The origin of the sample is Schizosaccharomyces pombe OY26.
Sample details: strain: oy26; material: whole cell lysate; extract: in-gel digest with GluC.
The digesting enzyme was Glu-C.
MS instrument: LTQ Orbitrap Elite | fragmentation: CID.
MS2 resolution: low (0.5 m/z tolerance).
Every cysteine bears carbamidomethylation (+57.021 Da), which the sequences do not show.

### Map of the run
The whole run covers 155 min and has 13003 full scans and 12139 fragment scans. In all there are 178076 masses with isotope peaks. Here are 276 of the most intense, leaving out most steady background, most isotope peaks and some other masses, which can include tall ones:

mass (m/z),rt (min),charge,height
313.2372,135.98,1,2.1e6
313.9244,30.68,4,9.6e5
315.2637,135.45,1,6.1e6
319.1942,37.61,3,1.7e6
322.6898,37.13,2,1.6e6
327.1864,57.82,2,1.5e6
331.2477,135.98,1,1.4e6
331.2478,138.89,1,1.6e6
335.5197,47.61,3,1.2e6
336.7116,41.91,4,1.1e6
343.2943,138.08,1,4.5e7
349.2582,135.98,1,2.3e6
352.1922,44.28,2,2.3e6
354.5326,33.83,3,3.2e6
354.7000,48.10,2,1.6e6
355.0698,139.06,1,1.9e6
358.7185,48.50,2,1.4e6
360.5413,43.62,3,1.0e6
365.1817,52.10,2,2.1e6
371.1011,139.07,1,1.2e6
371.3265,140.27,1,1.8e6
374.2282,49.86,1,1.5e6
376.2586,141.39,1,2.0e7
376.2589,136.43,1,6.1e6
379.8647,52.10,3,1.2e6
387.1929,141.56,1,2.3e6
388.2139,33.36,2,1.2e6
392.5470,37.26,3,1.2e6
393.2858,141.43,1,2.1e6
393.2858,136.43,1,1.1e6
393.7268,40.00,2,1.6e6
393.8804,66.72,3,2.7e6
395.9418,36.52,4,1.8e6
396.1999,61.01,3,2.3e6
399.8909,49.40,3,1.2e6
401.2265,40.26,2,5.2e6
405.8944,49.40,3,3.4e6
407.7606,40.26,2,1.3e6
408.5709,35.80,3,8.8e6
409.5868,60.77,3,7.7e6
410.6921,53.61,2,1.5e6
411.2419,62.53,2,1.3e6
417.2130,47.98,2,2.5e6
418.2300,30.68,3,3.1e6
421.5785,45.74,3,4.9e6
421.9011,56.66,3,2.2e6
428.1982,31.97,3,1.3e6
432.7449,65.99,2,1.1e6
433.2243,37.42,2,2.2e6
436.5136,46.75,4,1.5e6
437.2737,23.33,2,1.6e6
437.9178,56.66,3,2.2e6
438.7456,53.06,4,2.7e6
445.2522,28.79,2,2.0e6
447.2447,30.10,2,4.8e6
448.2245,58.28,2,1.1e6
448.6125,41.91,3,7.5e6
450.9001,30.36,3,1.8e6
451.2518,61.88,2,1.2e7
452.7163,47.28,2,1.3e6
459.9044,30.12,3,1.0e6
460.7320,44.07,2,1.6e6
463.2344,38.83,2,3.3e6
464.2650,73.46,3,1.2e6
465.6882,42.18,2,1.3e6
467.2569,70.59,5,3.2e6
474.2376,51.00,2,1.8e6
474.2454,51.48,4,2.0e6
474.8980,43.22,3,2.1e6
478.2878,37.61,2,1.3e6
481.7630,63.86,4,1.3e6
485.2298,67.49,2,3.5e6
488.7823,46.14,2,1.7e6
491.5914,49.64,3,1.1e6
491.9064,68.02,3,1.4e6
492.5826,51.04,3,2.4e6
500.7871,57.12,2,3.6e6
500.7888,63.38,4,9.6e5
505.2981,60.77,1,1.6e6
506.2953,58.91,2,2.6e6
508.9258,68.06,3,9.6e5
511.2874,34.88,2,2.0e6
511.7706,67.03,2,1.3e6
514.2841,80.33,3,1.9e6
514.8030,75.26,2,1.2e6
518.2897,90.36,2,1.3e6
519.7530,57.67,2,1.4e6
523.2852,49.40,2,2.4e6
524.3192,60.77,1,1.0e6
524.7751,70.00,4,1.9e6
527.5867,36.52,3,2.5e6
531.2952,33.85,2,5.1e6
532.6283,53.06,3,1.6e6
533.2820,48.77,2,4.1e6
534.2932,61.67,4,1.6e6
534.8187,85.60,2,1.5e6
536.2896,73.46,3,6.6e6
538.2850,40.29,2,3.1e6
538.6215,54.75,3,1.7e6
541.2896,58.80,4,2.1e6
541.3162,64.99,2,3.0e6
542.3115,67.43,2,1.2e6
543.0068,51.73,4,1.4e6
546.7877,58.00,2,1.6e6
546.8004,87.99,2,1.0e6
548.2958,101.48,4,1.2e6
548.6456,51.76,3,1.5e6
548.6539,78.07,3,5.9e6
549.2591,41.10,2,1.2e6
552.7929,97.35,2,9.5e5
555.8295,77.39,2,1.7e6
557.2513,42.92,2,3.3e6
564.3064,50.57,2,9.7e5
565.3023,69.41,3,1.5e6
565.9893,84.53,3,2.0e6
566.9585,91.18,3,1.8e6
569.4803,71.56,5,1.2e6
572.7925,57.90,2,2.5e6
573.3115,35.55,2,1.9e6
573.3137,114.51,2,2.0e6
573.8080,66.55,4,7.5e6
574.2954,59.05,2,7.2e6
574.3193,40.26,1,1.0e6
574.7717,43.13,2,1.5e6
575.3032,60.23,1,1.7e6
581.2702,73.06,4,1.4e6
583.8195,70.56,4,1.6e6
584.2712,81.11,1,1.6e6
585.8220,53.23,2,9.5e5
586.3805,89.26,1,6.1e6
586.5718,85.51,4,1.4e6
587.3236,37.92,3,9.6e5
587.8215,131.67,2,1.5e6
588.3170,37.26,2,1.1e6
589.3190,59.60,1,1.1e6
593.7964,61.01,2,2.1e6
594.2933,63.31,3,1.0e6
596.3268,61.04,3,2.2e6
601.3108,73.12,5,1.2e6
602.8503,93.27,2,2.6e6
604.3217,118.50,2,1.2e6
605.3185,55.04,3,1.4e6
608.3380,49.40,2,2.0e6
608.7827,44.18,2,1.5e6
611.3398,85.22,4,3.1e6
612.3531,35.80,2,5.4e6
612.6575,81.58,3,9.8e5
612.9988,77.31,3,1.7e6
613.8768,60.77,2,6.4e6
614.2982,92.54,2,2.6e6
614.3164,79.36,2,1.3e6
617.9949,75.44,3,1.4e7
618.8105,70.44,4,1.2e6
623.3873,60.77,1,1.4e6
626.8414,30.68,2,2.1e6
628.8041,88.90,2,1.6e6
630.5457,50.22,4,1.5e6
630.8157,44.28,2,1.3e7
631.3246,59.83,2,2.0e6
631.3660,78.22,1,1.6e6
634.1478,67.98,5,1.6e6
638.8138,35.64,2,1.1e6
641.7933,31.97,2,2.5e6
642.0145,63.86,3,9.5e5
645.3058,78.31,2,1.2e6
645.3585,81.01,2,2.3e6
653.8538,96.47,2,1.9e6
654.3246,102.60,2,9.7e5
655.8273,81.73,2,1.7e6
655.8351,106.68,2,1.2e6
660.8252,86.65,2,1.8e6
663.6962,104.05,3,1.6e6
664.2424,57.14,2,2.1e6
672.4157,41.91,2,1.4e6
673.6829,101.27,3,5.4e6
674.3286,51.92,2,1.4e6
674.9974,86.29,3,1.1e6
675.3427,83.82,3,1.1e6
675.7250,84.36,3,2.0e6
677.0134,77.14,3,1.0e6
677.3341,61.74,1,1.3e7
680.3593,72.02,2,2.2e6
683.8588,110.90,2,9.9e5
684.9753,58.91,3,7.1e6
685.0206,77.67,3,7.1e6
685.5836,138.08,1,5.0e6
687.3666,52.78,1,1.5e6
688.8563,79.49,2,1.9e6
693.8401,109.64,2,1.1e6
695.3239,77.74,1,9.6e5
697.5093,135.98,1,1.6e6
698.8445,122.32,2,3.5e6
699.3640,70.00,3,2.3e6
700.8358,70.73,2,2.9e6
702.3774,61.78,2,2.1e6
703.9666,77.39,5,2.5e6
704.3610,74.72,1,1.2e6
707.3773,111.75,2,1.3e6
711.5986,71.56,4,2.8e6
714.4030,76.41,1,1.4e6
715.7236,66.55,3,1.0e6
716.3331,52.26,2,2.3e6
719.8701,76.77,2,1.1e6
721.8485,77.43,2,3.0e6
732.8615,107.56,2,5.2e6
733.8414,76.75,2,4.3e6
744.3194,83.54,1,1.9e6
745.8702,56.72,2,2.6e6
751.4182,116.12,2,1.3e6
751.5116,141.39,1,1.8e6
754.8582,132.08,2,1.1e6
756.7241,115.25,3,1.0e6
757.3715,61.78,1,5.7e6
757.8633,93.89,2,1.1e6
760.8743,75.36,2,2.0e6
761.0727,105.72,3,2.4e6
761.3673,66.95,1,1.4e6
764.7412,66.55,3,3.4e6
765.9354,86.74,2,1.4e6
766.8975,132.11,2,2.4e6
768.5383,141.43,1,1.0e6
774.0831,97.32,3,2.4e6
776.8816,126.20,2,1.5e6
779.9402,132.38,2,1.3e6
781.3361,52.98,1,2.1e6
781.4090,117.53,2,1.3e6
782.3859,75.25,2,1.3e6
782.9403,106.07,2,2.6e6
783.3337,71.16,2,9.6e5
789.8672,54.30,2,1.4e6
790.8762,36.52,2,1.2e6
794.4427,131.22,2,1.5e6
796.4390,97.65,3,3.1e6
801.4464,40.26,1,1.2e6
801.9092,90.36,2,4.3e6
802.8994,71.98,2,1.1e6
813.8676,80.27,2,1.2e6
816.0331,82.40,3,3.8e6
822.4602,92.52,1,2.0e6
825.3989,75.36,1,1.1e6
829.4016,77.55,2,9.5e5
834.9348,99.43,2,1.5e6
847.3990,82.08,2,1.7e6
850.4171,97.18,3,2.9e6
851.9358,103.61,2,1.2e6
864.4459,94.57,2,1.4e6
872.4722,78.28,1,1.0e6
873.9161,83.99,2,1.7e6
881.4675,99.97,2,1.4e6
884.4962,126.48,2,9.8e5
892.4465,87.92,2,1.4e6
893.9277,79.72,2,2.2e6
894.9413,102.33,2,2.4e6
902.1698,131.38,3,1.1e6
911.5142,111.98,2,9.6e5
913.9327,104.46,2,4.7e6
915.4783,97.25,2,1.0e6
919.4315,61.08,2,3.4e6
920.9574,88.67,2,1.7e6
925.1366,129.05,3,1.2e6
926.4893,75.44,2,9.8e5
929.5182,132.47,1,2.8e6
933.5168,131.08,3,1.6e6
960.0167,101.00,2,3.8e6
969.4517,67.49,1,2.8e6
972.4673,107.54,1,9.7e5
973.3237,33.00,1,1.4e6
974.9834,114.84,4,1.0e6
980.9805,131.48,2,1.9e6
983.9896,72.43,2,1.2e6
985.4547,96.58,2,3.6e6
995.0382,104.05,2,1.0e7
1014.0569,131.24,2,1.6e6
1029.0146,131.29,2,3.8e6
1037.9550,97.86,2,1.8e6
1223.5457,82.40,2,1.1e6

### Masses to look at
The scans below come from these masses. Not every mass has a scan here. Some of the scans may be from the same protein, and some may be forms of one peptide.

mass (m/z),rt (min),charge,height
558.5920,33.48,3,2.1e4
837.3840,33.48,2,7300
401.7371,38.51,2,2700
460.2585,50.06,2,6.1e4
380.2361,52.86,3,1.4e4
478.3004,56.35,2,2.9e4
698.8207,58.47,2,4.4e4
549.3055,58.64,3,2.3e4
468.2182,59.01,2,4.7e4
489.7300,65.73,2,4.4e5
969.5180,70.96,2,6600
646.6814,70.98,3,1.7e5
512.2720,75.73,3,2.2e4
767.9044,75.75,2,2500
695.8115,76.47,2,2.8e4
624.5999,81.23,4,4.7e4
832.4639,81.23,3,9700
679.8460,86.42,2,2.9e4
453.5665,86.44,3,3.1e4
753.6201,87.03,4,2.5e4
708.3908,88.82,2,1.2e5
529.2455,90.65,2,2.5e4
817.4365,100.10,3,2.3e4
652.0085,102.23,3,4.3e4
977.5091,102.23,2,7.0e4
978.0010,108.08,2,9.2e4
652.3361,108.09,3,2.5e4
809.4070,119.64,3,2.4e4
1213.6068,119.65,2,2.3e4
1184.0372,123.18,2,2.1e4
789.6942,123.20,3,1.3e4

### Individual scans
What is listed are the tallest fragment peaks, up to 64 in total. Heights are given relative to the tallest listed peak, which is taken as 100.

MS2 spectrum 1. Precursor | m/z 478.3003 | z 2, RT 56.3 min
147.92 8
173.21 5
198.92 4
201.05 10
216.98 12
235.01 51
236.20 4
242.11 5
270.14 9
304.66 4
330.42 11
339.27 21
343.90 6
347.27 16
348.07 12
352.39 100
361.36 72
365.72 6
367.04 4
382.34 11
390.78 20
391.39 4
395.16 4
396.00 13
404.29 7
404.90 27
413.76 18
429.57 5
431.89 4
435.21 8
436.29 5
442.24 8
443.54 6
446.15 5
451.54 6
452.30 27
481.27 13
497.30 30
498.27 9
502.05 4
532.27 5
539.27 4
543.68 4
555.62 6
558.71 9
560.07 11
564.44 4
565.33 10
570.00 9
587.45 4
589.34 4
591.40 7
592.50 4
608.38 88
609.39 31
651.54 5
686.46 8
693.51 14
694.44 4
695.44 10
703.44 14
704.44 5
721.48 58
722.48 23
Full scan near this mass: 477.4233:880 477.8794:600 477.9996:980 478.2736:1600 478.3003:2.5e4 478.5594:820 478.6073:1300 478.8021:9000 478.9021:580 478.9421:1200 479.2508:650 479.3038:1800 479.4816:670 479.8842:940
Interpretation: RLPLKISE
Conf.: 0.99
Protein: Ubiquitin-activating enzyme E1 1 (ptr3, O94609)
Peak labels: 147.92 = y1 | 235.01 = y2 | 589.34 = y5 | 686.46 = y6 | 270.14 = b2 | 608.38 = b5 | 721.48 = b6 | 361.36 = b6++ | 404.90 = b7++ | 216.98 = y2-H2O | 591.40 = b5-NH3 | 703.44 = b6-H2O | 242.11 = a2 | 339.27 = a3 | 609.39 = b5 M+1 | 722.48 = b6 M+1

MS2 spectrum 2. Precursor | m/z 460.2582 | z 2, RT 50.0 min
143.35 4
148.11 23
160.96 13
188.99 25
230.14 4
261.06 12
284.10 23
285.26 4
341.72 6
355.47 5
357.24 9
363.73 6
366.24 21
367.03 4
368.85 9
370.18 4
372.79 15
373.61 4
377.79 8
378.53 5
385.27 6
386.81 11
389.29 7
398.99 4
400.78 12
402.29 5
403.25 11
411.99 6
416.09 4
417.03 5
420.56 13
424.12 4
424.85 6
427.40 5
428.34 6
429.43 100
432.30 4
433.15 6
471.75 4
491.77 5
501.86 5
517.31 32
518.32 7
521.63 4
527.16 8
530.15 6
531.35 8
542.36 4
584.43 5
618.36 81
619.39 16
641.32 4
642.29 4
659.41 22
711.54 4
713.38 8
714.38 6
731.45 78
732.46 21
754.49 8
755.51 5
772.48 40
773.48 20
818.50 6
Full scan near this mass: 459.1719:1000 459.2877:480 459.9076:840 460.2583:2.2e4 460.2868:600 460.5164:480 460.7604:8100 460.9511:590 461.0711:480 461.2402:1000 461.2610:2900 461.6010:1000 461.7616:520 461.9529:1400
Interpretation: TSLTKQLE
Conf.: 0.99
Protein: Ubiquitin-activating enzyme E1 1 (ptr3, O94609)
Peak labels: 148.11 = y1 | 261.06 = y2 | 389.29 = y3 | 517.31 = y4 | 618.36 = y5 | 731.45 = y6 | 366.24 = y6++ | 818.50 = y7 | 188.99 = b2 | 403.25 = b4 | 531.35 = b5 | 659.41 = b6 | 772.48 = b7 | 386.81 = b7++ | 713.38 = y6-H2O | 357.24 = y6-H2O++ | 400.78 = y7-H2O++ | 284.10 = b3-H2O | 385.27 = b4-H2O | 641.32 = b6-H2O | 754.49 = b7-H2O | 160.96 = a2 | 518.32 = y4 M+1 | 619.39 = y5 M+1 | 732.46 = y6 M+1 | 773.48 = b7 M+1

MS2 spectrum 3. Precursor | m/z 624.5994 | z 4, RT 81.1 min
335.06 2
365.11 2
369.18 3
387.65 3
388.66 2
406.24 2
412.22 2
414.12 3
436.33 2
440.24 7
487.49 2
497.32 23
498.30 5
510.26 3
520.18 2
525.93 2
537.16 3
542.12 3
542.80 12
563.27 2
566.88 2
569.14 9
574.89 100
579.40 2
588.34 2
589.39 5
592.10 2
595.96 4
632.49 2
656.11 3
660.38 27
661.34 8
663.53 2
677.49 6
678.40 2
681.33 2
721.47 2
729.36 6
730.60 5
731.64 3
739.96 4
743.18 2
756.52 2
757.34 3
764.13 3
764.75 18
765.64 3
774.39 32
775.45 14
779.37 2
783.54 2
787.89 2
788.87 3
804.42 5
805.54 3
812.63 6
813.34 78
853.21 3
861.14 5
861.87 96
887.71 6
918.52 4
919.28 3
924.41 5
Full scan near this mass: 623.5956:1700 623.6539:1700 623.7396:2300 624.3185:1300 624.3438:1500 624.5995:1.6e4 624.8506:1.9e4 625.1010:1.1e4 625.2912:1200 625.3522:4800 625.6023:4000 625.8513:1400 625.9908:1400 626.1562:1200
Interpretation: RVLAGYNPPPFAPKSGIKIQVNE
Conf.: 0.90
Protein: Ubiquitin-activating enzyme E1 1 (ptr3, O94609)
Peak labels: 764.75 = y14++ | 813.34 = y15++ | 861.87 = y16++ | 574.89 = y16+++ | 918.52 = y17++ | 369.18 = b3 | 440.24 = b4 | 497.32 = b5 | 660.38 = b6 | 774.39 = b7 | 498.30 = b5 M+1 | 661.34 = b6 M+1 | 775.45 = b7 M+1

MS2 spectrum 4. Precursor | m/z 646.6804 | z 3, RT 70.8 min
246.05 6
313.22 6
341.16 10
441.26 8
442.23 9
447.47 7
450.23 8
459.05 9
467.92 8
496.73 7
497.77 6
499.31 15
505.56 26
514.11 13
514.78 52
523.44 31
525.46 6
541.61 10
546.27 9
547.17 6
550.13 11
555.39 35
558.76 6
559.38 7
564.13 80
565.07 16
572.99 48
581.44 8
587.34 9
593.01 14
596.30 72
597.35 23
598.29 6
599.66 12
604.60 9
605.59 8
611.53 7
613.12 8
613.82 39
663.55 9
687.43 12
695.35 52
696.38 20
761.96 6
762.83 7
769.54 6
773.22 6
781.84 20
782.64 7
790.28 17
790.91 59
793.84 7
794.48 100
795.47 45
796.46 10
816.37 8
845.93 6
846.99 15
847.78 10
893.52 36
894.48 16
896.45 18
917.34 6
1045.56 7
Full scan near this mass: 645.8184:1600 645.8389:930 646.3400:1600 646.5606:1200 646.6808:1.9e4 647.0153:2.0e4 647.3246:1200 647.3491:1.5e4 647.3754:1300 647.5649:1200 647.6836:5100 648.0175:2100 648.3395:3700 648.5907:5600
Interpretation: SGTLGTKGNTQVVVPHLTE
Conf.: 0.99
Protein: Ubiquitin-activating enzyme E1 1 (ptr3, O94609)
Peak labels: 499.31 = y4 | 596.30 = y5 | 695.35 = y6 | 794.48 = y7 | 893.52 = y8 | 447.47 = y8++ | 761.96 = y14++ | 790.91 = y15++ | 846.99 = y16++ | 246.05 = b3 | 816.37 = b9 | 1045.56 = b11 | 523.44 = b11++ | 572.99 = b12++ | 845.93 = b17++ | 896.45 = b18++ | 341.16 = b4-H2O | 450.23 = b10-H2O++ | 564.13 = b17+++ or b12-H2O++ | 597.35 = y5 M+1 | 696.38 = y6 M+1 | 795.47 = y7 M+1 | 894.48 = y8 M+1

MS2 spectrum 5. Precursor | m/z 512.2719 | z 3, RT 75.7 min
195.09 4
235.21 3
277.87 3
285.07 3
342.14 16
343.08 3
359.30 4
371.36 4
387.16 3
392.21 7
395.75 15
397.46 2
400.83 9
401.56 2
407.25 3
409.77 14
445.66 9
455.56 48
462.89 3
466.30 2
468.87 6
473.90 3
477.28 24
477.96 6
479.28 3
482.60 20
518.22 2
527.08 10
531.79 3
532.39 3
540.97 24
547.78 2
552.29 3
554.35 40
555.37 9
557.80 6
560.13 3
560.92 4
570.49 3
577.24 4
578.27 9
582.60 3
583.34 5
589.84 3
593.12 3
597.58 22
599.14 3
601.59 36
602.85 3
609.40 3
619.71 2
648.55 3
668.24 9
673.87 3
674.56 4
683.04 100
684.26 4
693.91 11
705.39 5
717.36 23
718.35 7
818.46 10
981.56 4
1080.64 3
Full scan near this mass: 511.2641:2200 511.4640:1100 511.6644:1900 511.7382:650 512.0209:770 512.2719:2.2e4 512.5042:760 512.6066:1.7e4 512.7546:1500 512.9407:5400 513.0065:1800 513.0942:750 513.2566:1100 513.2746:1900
Interpretation: GLYSRQLYVLGHE
Conf.: 0.99
Protein: Ubiquitin-activating enzyme E1 1 (ptr3, O94609)
Peak labels: 285.07 = y2 | 342.14 = y3 | 554.35 = y5 | 717.36 = y6 | 359.30 = y6++ | 557.80 = y9++ | 601.59 = y10++ | 683.04 = y11++ | 455.56 = y11+++ | 577.24 = b5 | 705.39 = b6 | 818.46 = b7 | 409.77 = b7++ | 981.56 = b8 | 1080.64 = b9 | 540.97 = b9++ | 597.58 = b10++ | 400.83 = b7-H2O++ | 482.60 = b8-H2O++ or b8-NH3++ | 555.37 = y5 M+1 | 718.35 = y6 M+1

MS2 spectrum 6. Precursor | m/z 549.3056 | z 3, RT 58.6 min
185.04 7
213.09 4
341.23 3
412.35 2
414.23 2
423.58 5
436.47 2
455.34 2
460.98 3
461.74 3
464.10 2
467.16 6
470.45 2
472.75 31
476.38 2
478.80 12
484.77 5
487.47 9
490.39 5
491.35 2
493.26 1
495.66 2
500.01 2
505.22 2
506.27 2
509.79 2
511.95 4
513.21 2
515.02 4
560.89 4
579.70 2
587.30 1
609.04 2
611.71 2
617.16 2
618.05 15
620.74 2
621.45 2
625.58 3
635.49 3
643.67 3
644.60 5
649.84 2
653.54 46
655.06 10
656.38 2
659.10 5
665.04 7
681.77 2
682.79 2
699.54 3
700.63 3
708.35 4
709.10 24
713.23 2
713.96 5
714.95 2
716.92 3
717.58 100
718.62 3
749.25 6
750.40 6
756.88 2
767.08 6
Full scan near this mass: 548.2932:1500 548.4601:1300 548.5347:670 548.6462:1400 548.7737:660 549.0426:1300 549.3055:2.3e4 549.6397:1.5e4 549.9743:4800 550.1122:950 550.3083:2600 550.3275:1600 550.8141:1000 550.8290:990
Interpretation: LVQANFQRAQTKIE
Conf.: 0.99
Protein: Septation protein imp2 (imp2, Q10199)
Peak labels: 487.47 = y8++ | 560.89 = y9++ | 653.54 = y11++ | 717.58 = y12++ | 767.08 = y13++ | 213.09 = b2 | 341.23 = b3 | 472.75 = y12-H2O+++ | 185.04 = a2 | 618.05 = y10++ or y5

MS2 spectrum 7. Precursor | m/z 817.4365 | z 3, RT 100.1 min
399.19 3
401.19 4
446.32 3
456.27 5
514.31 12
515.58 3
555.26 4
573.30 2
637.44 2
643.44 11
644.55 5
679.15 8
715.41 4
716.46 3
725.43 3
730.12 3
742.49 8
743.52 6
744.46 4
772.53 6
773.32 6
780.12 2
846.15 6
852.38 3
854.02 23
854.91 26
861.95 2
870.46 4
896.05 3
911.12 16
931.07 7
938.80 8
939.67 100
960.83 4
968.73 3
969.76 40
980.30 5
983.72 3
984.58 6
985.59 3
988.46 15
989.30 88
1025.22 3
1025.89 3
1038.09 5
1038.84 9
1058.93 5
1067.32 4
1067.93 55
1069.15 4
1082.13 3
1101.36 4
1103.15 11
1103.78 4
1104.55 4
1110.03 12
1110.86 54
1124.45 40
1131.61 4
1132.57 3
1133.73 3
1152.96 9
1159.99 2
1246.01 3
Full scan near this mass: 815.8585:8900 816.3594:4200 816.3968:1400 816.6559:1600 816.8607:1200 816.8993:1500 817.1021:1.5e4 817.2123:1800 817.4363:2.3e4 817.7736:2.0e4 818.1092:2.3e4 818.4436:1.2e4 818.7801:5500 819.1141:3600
Interpretation: MVGSVVGIYNGKLFNQVEIRPE as its M+1 isotope
Conf.: 0.65
Close rivals: MVGSVVGIYN[Deamidated]GKLFNQVEIRPE - 0.30
The 1 Da shift has two readings: isotope or deamidation.
Protein: Small ribosomal subunit protein uS19A (rps1501, O94715) (or a close relative)
Peak labels, assuming the first: 401.19 = y3 | 514.31 = y4 | 643.44 = y5 | 742.49 = y6 | 870.46 = y7 | 984.58 = y8 | 1131.61 = y9 | 772.53 = y13++ | 854.02 = y14++ | 988.46 = y17++ | 1110.03 = y20++ | 573.30 = b6 | 854.91 = b16++ | 968.73 = b18++ | 1025.22 = b19++ | 1103.15 = b20++ | 456.27 = b5-H2O | 644.55 = y5 M+1 | 985.59 = y8 M+1 | 1132.57 = y9 M+1

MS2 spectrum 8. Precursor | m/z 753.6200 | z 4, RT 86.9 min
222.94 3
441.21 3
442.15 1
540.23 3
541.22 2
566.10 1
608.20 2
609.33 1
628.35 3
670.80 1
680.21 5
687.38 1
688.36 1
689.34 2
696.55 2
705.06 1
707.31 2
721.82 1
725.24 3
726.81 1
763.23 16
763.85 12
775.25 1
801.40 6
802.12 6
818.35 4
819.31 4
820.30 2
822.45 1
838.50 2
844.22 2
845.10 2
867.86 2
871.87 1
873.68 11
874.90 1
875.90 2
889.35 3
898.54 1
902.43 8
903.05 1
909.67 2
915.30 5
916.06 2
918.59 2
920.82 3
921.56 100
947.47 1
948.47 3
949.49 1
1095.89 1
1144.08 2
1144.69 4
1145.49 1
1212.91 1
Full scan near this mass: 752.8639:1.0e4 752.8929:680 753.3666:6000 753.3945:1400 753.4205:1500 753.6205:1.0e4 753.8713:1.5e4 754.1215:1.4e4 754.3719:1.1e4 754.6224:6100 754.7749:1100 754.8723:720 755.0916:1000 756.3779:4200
Interpretation: SYGSSQDPPEKSFPICTLKNFPNRIE
Conf.: 0.99
Protein: Ubiquitin-activating enzyme E1 1 (ptr3, O94609)
Peak labels: 628.35 = y5 | 889.35 = y7 | 1144.08 = y19++ | 763.23 = y19+++ | 921.56 = y24+++ | 725.24 = b7 | 222.94 = a2

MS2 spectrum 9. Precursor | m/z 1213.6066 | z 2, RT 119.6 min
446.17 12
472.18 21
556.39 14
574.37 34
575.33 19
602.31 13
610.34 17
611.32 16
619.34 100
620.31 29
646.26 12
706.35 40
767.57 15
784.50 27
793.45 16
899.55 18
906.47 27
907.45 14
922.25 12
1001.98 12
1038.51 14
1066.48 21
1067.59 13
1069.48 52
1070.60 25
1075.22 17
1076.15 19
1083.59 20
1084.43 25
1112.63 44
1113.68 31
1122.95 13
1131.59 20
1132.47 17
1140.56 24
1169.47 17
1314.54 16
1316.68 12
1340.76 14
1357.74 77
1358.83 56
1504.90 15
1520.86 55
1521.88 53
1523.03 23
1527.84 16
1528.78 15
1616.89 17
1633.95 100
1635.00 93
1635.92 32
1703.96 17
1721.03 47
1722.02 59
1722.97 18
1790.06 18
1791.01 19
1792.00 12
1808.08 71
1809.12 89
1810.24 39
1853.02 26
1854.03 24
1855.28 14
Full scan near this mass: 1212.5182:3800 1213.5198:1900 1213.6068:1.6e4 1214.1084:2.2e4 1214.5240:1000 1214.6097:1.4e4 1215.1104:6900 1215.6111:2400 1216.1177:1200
Interpretation: GLFKQPIDNVNMYLSSPNFLE
Conf.: 0.99
Protein: Ubiquitin-activating enzyme E1 1 (ptr3, O94609)
Peak labels: 619.34 = y5 | 706.35 = y6 | 793.45 = y7 | 906.47 = y8 | 1069.48 = y9 | 1314.54 = y11 | 1527.84 = y13 | 1853.02 = y16 | 446.17 = b4 | 574.37 = b5 | 784.50 = b7 | 899.55 = b8 | 1112.63 = b10 | 1357.74 = b12 | 1520.86 = b13 | 1633.95 = b14 | 1721.03 = b15 | 1808.08 = b16 | 1083.59 = b19++ | 602.31 = y5-NH3 | 556.39 = b5-H2O | 767.57 = b7-NH3 | 1340.76 = b12-NH3 | 1616.89 = b14-NH3 | 1703.96 = b15-NH3 | 620.31 = y5 M+1 | 907.45 = y8 M+1 | 1070.60 = y9 M+1 | 1113.68 = b10 M+1 | 1358.83 = b12 M+1 | 1521.88 = b13 M+1 | 1528.78 = y13 M+1 | 1635.00 = b14 M+1 | 1722.02 = b15 M+1 | 1809.12 = b16 M+1 | 1854.03 = y16 M+1

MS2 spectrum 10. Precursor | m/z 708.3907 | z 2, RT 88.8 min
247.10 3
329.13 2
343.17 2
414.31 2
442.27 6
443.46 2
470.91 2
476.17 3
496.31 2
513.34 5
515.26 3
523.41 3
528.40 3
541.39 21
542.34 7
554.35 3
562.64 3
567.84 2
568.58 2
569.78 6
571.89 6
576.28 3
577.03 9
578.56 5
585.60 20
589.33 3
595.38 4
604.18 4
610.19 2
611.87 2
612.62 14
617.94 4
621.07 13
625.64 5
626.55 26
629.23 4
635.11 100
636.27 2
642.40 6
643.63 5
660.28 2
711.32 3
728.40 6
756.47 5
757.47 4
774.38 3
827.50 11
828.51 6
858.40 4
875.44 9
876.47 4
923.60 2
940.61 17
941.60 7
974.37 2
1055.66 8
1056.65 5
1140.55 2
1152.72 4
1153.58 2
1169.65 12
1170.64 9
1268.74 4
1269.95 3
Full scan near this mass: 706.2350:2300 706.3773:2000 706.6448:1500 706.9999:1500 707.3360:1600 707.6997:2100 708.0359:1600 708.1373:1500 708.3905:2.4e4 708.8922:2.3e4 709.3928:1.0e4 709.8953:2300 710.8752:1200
Interpretation: KLSLVTNALDNVE
Conf.: 0.99
Protein: Ubiquitin-activating enzyme E1 1 (ptr3, O94609)
Peak labels: 247.10 = y2 | 476.17 = y4 | 589.33 = y5 | 660.28 = y6 | 774.38 = y7 | 875.44 = y8 | 329.13 = b3 | 442.27 = b4 | 541.39 = b5 | 756.47 = b7 | 827.50 = b8 | 940.61 = b9 | 1055.66 = b10 | 1169.65 = b11 | 585.60 = b11++ | 1268.74 = b12 | 635.11 = b12++ | 343.17 = y3-H2O | 858.40 = y8-NH3 | 523.41 = b5-H2O | 923.60 = b9-NH3 | 1152.72 = b11-NH3 | 414.31 = a4 | 513.34 = a5 | 542.34 = b5 M+1 | 828.51 = b8 M+1 | 876.47 = y8 M+1 | 941.60 = b9 M+1 | 1056.65 = b10 M+1 | 1153.58 = b11-NH3 M+1 | 1170.64 = b11 M+1

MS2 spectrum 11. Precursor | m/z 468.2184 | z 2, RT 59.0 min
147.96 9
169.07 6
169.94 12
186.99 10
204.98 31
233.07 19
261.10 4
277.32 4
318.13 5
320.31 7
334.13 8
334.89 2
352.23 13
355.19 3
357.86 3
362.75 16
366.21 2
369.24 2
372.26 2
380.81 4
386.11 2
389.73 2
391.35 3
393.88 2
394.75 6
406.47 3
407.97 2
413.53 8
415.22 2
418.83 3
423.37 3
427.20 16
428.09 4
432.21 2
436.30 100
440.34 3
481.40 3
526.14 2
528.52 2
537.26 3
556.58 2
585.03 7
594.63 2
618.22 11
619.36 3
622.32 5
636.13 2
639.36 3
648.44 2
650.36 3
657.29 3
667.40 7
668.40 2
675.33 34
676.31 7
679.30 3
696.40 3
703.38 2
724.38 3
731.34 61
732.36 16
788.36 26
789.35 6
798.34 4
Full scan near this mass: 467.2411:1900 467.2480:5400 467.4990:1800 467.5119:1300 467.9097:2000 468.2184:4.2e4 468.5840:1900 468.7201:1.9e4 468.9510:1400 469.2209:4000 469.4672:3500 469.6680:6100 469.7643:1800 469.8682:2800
Interpretation: M[Oxidation]IGHYLGE
Conf.: 0.99
Protein: Small ribosomal subunit protein uS19A (rps1501, O94715) (or a close relative)
Peak labels: 147.96 = y1 | 204.98 = y2 | 675.33 = y6 | 261.10 = b2 | 731.34 = b6 | 186.99 = y2-H2O | 657.29 = y6-H2O | 233.07 = a2 | 427.20 = a4 | 618.22 = y5 or b5 | 788.36 = y7 or b7 | 676.31 = y6 M+1 | 732.36 = b6 M+1

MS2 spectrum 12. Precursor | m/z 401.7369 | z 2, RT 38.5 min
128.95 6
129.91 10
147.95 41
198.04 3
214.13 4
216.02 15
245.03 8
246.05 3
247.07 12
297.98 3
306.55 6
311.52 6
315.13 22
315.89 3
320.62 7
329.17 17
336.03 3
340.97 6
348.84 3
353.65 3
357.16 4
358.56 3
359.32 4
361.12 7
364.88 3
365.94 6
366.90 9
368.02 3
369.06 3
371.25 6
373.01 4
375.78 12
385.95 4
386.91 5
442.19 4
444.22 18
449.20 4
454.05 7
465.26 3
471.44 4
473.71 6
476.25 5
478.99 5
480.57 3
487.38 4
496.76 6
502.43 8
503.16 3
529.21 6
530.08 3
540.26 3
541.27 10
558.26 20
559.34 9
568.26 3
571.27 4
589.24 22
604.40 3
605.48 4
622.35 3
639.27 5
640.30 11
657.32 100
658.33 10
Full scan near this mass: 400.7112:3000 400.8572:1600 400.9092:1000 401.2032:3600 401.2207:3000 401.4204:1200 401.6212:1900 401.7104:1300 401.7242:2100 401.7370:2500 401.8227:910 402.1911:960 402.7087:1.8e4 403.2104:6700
Interpretation: unknown

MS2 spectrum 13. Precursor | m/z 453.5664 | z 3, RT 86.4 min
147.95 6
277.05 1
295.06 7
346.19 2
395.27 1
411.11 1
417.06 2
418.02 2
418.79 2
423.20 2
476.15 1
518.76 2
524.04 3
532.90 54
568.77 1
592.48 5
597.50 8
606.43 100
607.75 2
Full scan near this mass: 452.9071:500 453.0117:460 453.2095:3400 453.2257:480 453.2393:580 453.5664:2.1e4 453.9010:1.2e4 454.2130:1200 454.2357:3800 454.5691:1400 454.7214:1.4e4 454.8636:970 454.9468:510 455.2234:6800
Interpretation: HTIAWARDLFE
Conf.: 0.99
Protein: Ubiquitin-activating enzyme E1 1 (ptr3, O94609)
Peak labels: 147.95 = y1 | 295.06 = y2 | 532.90 = b9++ | 606.43 = b10++ | 597.50 = b10-H2O++

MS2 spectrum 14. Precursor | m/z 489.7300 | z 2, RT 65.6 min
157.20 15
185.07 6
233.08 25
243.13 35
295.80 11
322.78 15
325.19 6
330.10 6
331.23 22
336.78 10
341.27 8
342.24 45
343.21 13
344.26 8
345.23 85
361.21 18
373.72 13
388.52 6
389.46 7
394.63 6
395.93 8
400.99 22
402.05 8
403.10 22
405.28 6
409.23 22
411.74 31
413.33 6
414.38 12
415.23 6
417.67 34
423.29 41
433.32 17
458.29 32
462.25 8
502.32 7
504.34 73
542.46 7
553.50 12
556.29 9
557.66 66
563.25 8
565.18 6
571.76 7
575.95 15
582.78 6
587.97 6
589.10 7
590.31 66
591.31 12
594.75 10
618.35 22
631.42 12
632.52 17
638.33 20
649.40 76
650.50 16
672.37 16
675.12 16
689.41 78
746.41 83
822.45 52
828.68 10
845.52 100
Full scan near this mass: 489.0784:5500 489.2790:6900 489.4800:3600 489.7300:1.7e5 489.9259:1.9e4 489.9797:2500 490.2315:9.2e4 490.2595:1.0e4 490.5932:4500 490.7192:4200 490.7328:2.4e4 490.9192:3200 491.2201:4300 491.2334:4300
Interpretation: no confident match

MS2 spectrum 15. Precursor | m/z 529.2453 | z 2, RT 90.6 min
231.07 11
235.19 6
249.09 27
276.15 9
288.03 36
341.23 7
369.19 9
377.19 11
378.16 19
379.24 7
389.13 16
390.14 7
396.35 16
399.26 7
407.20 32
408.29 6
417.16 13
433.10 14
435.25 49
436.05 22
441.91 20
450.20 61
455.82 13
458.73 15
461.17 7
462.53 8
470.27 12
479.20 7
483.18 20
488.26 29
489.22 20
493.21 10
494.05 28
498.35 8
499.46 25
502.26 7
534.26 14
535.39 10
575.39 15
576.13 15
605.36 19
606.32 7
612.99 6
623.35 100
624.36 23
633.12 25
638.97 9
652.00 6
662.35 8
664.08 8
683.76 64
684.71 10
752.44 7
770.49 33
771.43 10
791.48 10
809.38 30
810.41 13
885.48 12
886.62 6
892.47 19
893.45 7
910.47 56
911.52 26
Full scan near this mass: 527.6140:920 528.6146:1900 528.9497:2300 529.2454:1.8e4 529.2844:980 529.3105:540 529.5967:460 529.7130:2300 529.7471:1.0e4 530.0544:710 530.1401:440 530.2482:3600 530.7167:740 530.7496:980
Interpretation: N[Deamidated]GDFVKFTE
Conf.: 0.98
Protein: Ubiquitin-activating enzyme E1 1 (ptr3, O94609)
Peak labels: 249.09 = y2 | 396.35 = y3 | 623.35 = y5 | 770.49 = y6 | 885.48 = y7 | 288.03 = b3 | 435.25 = b4 | 534.26 = b5 | 662.35 = b6 | 809.38 = b7 | 910.47 = b8 | 231.07 = y2-H2O | 378.16 = y3-H2O | 605.36 = y5-H2O | 752.44 = y6-H2O | 417.16 = b4-H2O | 791.48 = b7-H2O | 892.47 = b8-H2O | 379.24 = y3-H2O M+1 | 624.36 = y5 M+1 | 771.43 = y6 M+1 | 810.41 = b7 M+1 | 886.62 = y7 M+1 | 911.52 = b8 M+1

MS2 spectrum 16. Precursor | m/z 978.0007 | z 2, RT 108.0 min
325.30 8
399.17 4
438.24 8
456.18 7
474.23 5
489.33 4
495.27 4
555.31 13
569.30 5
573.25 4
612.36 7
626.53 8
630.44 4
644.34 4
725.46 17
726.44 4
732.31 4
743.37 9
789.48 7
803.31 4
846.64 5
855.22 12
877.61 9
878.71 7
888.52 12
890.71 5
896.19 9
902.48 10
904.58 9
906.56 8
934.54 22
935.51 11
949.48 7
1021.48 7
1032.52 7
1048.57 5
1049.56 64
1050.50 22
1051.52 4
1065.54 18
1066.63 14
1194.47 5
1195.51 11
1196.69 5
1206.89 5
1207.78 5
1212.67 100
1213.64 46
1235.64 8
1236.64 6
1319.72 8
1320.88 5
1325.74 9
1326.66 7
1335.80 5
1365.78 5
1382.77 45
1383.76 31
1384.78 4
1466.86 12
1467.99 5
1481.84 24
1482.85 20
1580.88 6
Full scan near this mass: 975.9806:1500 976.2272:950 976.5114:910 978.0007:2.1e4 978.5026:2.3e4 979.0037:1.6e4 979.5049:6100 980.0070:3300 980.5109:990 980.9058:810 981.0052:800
Interpretation: MVGSVVGIYN[Deamidated]GKLFNQVE
Conf.: 0.99
Protein: Small ribosomal subunit protein uS19A (rps1501, O94715) (or a close relative)
Peak labels: 489.33 = y4 | 877.61 = y7 | 934.54 = y8 | 1049.56 = y9 | 1212.67 = y10 | 1325.74 = y11 | 1382.77 = y12 | 1481.84 = y13 | 474.23 = b5 | 573.25 = b6 | 630.44 = b7 | 743.37 = b8 | 906.56 = b9 | 1021.48 = b10 | 1319.72 = b13 | 1466.86 = b14 | 855.22 = b16++ | 904.58 = b17++ | 1032.52 = y9-NH3 | 1365.78 = y12-NH3 | 456.18 = b5-H2O | 555.31 = b6-H2O | 612.36 = b7-H2O | 725.46 = b8-H2O | 888.52 = b9-H2O | 935.51 = y8 M+1 | 1050.50 = y9 M+1 | 1213.64 = y10 M+1 | 1320.88 = b13 M+1 | 1326.66 = y11 M+1 | 1383.76 = y12 M+1 | 1467.99 = b14 M+1 | 1482.85 = y13 M+1

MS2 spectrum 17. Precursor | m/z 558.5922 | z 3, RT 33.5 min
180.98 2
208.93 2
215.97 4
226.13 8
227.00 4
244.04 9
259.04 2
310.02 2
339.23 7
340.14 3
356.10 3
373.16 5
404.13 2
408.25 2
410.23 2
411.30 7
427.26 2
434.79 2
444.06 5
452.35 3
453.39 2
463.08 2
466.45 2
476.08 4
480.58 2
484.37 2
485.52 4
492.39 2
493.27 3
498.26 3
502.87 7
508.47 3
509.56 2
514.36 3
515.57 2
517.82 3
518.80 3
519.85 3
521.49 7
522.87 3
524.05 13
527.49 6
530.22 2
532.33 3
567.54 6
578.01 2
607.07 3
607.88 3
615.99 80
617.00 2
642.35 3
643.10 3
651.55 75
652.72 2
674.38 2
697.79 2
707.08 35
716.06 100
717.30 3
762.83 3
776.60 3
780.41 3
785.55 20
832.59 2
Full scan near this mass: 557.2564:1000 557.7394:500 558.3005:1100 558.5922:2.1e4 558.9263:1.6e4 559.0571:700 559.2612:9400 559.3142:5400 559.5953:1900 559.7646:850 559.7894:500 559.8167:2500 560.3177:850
Interpretation: NEEAPETAANKDKQE
Conf.: 0.99
Protein: Ubiquitin-activating enzyme E1 1 (ptr3, O94609)
Peak labels: 452.35 = y8++ | 502.87 = y9++ | 615.99 = y11++ | 651.55 = y12++ | 716.06 = y13++ | 780.41 = y14++ | 244.04 = b2 | 373.16 = b3 | 444.06 = b4 | 707.08 = y13-H2O++ | 226.13 = b2-H2O | 524.05 = b5-NH3

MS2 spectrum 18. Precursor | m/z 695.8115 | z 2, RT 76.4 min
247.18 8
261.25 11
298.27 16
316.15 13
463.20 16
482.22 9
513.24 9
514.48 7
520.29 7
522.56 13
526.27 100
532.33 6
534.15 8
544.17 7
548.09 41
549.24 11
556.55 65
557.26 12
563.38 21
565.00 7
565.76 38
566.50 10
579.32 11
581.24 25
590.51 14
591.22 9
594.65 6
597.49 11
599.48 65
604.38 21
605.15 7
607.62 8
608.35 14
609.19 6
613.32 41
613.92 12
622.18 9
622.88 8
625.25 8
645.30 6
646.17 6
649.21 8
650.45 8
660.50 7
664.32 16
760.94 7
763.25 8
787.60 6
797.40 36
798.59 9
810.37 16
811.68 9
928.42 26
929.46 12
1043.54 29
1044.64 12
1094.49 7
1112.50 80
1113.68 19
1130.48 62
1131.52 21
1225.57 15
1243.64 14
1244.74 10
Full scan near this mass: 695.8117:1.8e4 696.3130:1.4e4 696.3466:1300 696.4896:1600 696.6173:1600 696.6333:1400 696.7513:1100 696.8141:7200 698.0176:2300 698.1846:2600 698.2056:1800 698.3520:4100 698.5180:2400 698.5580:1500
Interpretation: SGHISVTDMDSIE
Conf.: 0.99
Protein: Ubiquitin-activating enzyme E1 1 (ptr3, O94609)
Peak labels: 261.25 = y2 | 463.20 = y4 | 810.37 = y7 | 482.22 = b5 | 581.24 = b6 | 797.40 = b8 | 928.42 = b9 | 1043.54 = b10 | 1130.48 = b11 | 565.76 = b11++ | 1243.64 = b12 | 563.38 = b6-H2O | 664.32 = b7-H2O | 1112.50 = b11-H2O | 1225.57 = b12-H2O | 798.59 = b8 M+1 | 929.46 = b9 M+1 | 1044.64 = b10 M+1 | 1113.68 = b11-H2O M+1 | 1131.52 = b11 M+1 | 1244.74 = b12 M+1

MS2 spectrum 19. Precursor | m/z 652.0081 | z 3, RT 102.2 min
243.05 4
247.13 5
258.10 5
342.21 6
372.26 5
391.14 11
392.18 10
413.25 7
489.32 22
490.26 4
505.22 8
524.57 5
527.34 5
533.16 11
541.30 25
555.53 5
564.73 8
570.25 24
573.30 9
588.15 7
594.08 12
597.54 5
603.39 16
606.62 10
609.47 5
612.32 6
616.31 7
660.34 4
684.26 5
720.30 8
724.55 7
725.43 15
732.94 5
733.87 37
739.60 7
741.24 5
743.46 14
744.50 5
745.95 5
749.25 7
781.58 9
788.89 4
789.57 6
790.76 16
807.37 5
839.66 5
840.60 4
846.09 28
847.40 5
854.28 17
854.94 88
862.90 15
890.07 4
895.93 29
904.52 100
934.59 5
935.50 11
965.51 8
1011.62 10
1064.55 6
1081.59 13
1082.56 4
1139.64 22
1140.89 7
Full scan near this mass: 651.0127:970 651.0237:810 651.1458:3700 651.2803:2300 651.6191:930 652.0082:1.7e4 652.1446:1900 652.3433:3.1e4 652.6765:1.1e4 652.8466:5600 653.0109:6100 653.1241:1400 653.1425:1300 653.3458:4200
Against scan 16, the neutral mass is about 0.98 Da lighter. Shared peaks include scan 16's b6, b8, b16++, y4 and y8.
Interpretation: MVGSVVGIYNGKLFNQVE
Conf.: 0.99
Protein: Small ribosomal subunit protein uS19A (rps1501, O94715) (or a close relative)
Peak labels: 247.13 = y2 | 489.32 = y4 | 934.59 = y8 | 606.62 = y10++ | 862.90 = y16++ | 573.30 = b6 | 743.46 = b8 | 603.39 = b12++ | 733.87 = b14++ | 854.94 = b16++ | 612.32 = b7-H2O | 725.43 = b8-H2O | 781.58 = b15-H2O++ or y14-H2O++ | 790.76 = y14++ or b15++ | 490.26 = y4 M+1 | 744.50 = b8 M+1

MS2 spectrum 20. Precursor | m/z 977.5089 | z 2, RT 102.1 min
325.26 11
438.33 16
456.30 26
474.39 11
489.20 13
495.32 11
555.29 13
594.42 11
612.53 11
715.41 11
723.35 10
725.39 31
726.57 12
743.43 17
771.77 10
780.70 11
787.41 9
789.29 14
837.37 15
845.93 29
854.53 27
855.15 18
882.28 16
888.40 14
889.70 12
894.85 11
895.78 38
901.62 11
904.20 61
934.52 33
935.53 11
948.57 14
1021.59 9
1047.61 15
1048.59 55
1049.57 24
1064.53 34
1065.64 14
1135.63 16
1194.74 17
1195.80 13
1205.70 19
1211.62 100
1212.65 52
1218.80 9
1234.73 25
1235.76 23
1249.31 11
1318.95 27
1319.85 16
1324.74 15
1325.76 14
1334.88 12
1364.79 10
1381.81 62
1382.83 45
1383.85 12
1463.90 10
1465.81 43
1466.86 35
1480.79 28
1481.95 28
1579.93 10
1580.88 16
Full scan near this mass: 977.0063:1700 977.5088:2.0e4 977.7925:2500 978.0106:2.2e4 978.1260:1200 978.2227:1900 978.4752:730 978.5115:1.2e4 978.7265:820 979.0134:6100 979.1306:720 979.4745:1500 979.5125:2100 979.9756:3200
The same neutral mass as scan 19, at another charge and at about the same time. The peaks in common include scan 19's b8, y4 and y8.
Interpretation: MVGSVVGIYNGKLFNQVE
Conf.: 0.99
Protein: Small ribosomal subunit protein uS19A (rps1501, O94715) (or a close relative)
Peak labels: 489.20 = y4 | 934.52 = y8 | 1048.59 = y9 | 1211.62 = y10 | 1324.74 = y11 | 1381.81 = y12 | 1480.79 = y13 | 474.39 = b5 | 743.43 = b8 | 1205.70 = b12 | 1465.81 = b14 | 904.20 = b17++ | 456.30 = b5-H2O | 555.29 = b6-H2O | 725.39 = b8-H2O | 888.40 = b9-H2O | 715.41 = a8 | 1579.93 = y14 or b15 | 726.57 = b8-H2O M+1 | 935.53 = y8 M+1 | 1049.57 = y9 M+1 | 1212.65 = y10 M+1 | 1325.76 = y11 M+1 | 1382.83 = y12 M+1 | 1466.86 = b14 M+1 | 1481.95 = y13 M+1

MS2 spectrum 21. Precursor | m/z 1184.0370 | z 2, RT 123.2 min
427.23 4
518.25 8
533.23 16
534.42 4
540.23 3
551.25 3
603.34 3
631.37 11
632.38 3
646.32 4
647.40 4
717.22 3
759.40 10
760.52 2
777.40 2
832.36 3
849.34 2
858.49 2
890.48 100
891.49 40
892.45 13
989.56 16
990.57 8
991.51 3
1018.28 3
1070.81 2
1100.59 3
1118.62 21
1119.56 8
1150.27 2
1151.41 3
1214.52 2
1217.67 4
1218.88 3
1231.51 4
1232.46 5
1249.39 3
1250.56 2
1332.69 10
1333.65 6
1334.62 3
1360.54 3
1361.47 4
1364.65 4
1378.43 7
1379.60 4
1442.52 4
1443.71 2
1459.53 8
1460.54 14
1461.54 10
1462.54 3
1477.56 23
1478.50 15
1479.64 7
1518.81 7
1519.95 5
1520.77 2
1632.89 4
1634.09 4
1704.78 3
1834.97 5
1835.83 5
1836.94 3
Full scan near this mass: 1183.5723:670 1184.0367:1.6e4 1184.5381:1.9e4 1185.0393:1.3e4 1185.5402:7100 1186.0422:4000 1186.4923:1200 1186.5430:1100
Interpretation: ICCDDANGEDVEVPFICIKL
Conf.: 0.99
Protein: Ubiquitin-activating enzyme E1 1 (ptr3, O94609)
Peak labels: 533.23 = y4 | 646.32 = y5 | 890.48 = y7 | 989.56 = y8 | 1118.62 = y9 | 1217.67 = y10 | 1332.69 = y11 | 1518.81 = y13 | 1632.89 = y14 | 849.34 = b7 | 1150.27 = b10 | 1249.39 = b11 | 1378.43 = b12 | 1477.56 = b13 | 1100.59 = y9-H2O | 717.22 = b6-H2O | 832.36 = b7-NH3 | 1018.28 = b9-NH3 | 1231.51 = b11-H2O | 1232.46 = b11-NH3 | 1360.54 = b12-H2O | 1361.47 = b12-NH3 | 1459.53 = b13-H2O | 1460.54 = b13-NH3 | 534.42 = y4 M+1 | 891.49 = y7 M+1 | 990.57 = y8 M+1 | 1119.56 = y9 M+1 | 1250.56 = b11 M+1 | 1333.65 = y11 M+1 | 1379.60 = b12 M+1 | 1461.54 = b13-NH3 M+1 | 1478.50 = b13 M+1 | 1519.95 = y13 M+1 | 1634.09 = y14 M+1

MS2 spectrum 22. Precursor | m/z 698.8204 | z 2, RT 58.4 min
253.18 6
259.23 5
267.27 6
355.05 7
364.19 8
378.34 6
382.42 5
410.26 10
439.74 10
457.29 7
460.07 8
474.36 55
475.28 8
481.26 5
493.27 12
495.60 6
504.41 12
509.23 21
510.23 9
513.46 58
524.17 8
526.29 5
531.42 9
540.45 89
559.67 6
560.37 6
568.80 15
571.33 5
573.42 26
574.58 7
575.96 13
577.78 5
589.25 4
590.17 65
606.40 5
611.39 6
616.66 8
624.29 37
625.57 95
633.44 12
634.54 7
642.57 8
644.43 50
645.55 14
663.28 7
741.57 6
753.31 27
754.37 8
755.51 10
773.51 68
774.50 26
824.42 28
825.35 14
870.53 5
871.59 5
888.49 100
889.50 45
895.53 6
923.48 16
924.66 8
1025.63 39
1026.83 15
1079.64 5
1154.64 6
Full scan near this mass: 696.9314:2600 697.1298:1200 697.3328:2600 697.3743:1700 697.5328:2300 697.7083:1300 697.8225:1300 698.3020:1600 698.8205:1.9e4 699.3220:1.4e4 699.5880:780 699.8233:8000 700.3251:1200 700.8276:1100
Interpretation: [Acetyl]-AEEHDEAVRVAE
Conf.: 0.99
Protein: Small ribosomal subunit protein uS19A (rps1501, O94715)
Peak labels: 474.36 = y4 | 573.42 = y5 | 644.43 = y6 | 773.51 = y7 | 888.49 = y8 | 1025.63 = y9 | 513.46 = y9++ | 1154.64 = y10 | 642.57 = y11++ | 509.23 = b4 | 624.29 = b5 | 753.31 = b6 | 824.42 = b7 | 923.48 = b8 | 1079.64 = b9 | 540.45 = b9++ | 625.57 = b11++ | 457.29 = y4-NH3 | 755.51 = y7-H2O | 870.53 = y8-H2O | 504.41 = y9-H2O++ | 633.44 = y11-H2O++ | 606.40 = b5-H2O | 481.26 = a4 | 895.53 = a8 | 475.28 = y4 M+1 | 510.23 = b4 M+1 | 574.58 = y5 M+1 | 645.55 = y6 M+1 | 754.37 = b6 M+1 | 774.50 = y7 M+1 | 825.35 = b7 M+1 | 889.50 = y8 M+1 | 924.66 = b8 M+1 | 1026.83 = y9 M+1

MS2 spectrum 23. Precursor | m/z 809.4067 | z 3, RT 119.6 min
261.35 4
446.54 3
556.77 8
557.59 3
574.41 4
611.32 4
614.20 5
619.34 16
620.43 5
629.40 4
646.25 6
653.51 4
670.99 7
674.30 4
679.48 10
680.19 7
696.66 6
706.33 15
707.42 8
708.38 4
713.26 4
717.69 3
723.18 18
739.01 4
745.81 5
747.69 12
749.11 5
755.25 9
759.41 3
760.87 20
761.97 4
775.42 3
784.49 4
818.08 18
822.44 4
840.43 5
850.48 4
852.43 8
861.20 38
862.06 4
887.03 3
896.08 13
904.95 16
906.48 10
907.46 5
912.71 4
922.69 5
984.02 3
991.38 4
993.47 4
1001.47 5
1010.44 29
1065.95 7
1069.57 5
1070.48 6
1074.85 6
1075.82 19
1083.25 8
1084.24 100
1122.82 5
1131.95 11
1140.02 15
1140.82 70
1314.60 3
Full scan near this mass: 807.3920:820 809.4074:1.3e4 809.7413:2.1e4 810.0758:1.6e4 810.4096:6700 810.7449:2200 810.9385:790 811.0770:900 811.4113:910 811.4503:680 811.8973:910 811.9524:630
The same neutral mass as scan 9, at another charge and at about the same time. Shared peaks include scan 9's b5, b7, y5, y6, y8, y9 and y11.
Interpretation: GLFKQPIDNVNMYLSSPNFLE
Conf.: 0.99
Protein: Ubiquitin-activating enzyme E1 1 (ptr3, O94609)
Peak labels: 619.34 = y5 | 706.33 = y6 | 906.48 = y8 | 1069.57 = y9 | 1314.60 = y11 | 574.41 = b5 | 784.49 = b7 | 556.77 = b10++ | 679.48 = b12++ | 760.87 = b13++ | 861.20 = b15++ | 904.95 = b16++ | 1010.44 = b18++ | 1140.02 = b20++ | 775.42 = y7-H2O | 620.43 = y5 M+1 | 707.42 = y6 M+1 | 907.46 = y8 M+1

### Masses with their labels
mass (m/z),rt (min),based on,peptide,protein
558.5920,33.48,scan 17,NEEAPETAANKDKQE,ptr3
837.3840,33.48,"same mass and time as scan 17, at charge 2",NEEAPETAANKDKQE,ptr3
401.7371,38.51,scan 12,not assigned,-
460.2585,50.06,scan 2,TSLTKQLE,ptr3
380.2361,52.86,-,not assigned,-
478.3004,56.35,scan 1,RLPLKISE,ptr3
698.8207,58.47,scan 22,[Acetyl]-AEEHDEAVRVAE,rps1501
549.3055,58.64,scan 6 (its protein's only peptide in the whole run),LVQANFQRAQTKIE,imp2 (rests on one peptide)
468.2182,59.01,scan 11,M[Oxidation]IGHYLGE,rps1501 (or a close relative)
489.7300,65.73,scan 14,not assigned,-
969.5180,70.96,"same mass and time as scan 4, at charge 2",SGTLGTKGNTQVVVPHLTE,ptr3
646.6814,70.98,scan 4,SGTLGTKGNTQVVVPHLTE,ptr3
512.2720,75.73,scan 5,GLYSRQLYVLGHE,ptr3
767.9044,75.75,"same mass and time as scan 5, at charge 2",GLYSRQLYVLGHE,ptr3
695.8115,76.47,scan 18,SGHISVTDMDSIE,ptr3
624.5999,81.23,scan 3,RVLAGYNPPPFAPKSGIKIQVNE,ptr3
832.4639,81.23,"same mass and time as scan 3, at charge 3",RVLAGYNPPPFAPKSGIKIQVNE,ptr3
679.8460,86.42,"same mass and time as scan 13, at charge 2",HTIAWARDLFE,ptr3
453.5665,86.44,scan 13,HTIAWARDLFE,ptr3
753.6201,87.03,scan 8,SYGSSQDPPEKSFPICTLKNFPNRIE,ptr3
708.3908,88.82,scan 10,KLSLVTNALDNVE,ptr3
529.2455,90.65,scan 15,N[Deamidated]GDFVKFTE,ptr3
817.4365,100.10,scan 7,MVGSVVGIYNGKLFNQVEIRPE as its M+1 isotope (uncertain),rps1501 (or a close relative)
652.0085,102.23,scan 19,MVGSVVGIYNGKLFNQVE,rps1501 (or a close relative)
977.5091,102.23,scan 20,MVGSVVGIYNGKLFNQVE,rps1501 (or a close relative)
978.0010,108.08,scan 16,MVGSVVGIYN[Deamidated]GKLFNQVE,rps1501 (or a close relative)
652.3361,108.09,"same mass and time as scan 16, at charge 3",MVGSVVGIYN[Deamidated]GKLFNQVE,rps1501 (or a close relative)
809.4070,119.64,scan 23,GLFKQPIDNVNMYLSSPNFLE,ptr3
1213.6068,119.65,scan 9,GLFKQPIDNVNMYLSSPNFLE,ptr3
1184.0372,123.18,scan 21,ICCDDANGEDVEVPFICIKL,ptr3
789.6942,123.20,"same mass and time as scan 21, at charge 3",ICCDDANGEDVEVPFICIKL,ptr3

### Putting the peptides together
- Scans 1, 2, 3, 4, 5, 8, 9, 10, 13, 15, 17, 18, 21 and 23: 13 peptides of Ubiquitin-activating enzyme E1 1 (ptr3, O94609). These scans cover residues 18-30, 131-138, 206-214, 456-468, 528-540, 559-635, 749-786, 965-972 and 993-1012 of its 1012 residues.
- Scans 7, 11, 16, 19, 20 and 22: 4 peptides of Small ribosomal subunit protein uS19A (rps1501, O94715). These scans cover residues 2-13 and 97-126 of its 153 residues. 3 of the peptides could also come from a close relative.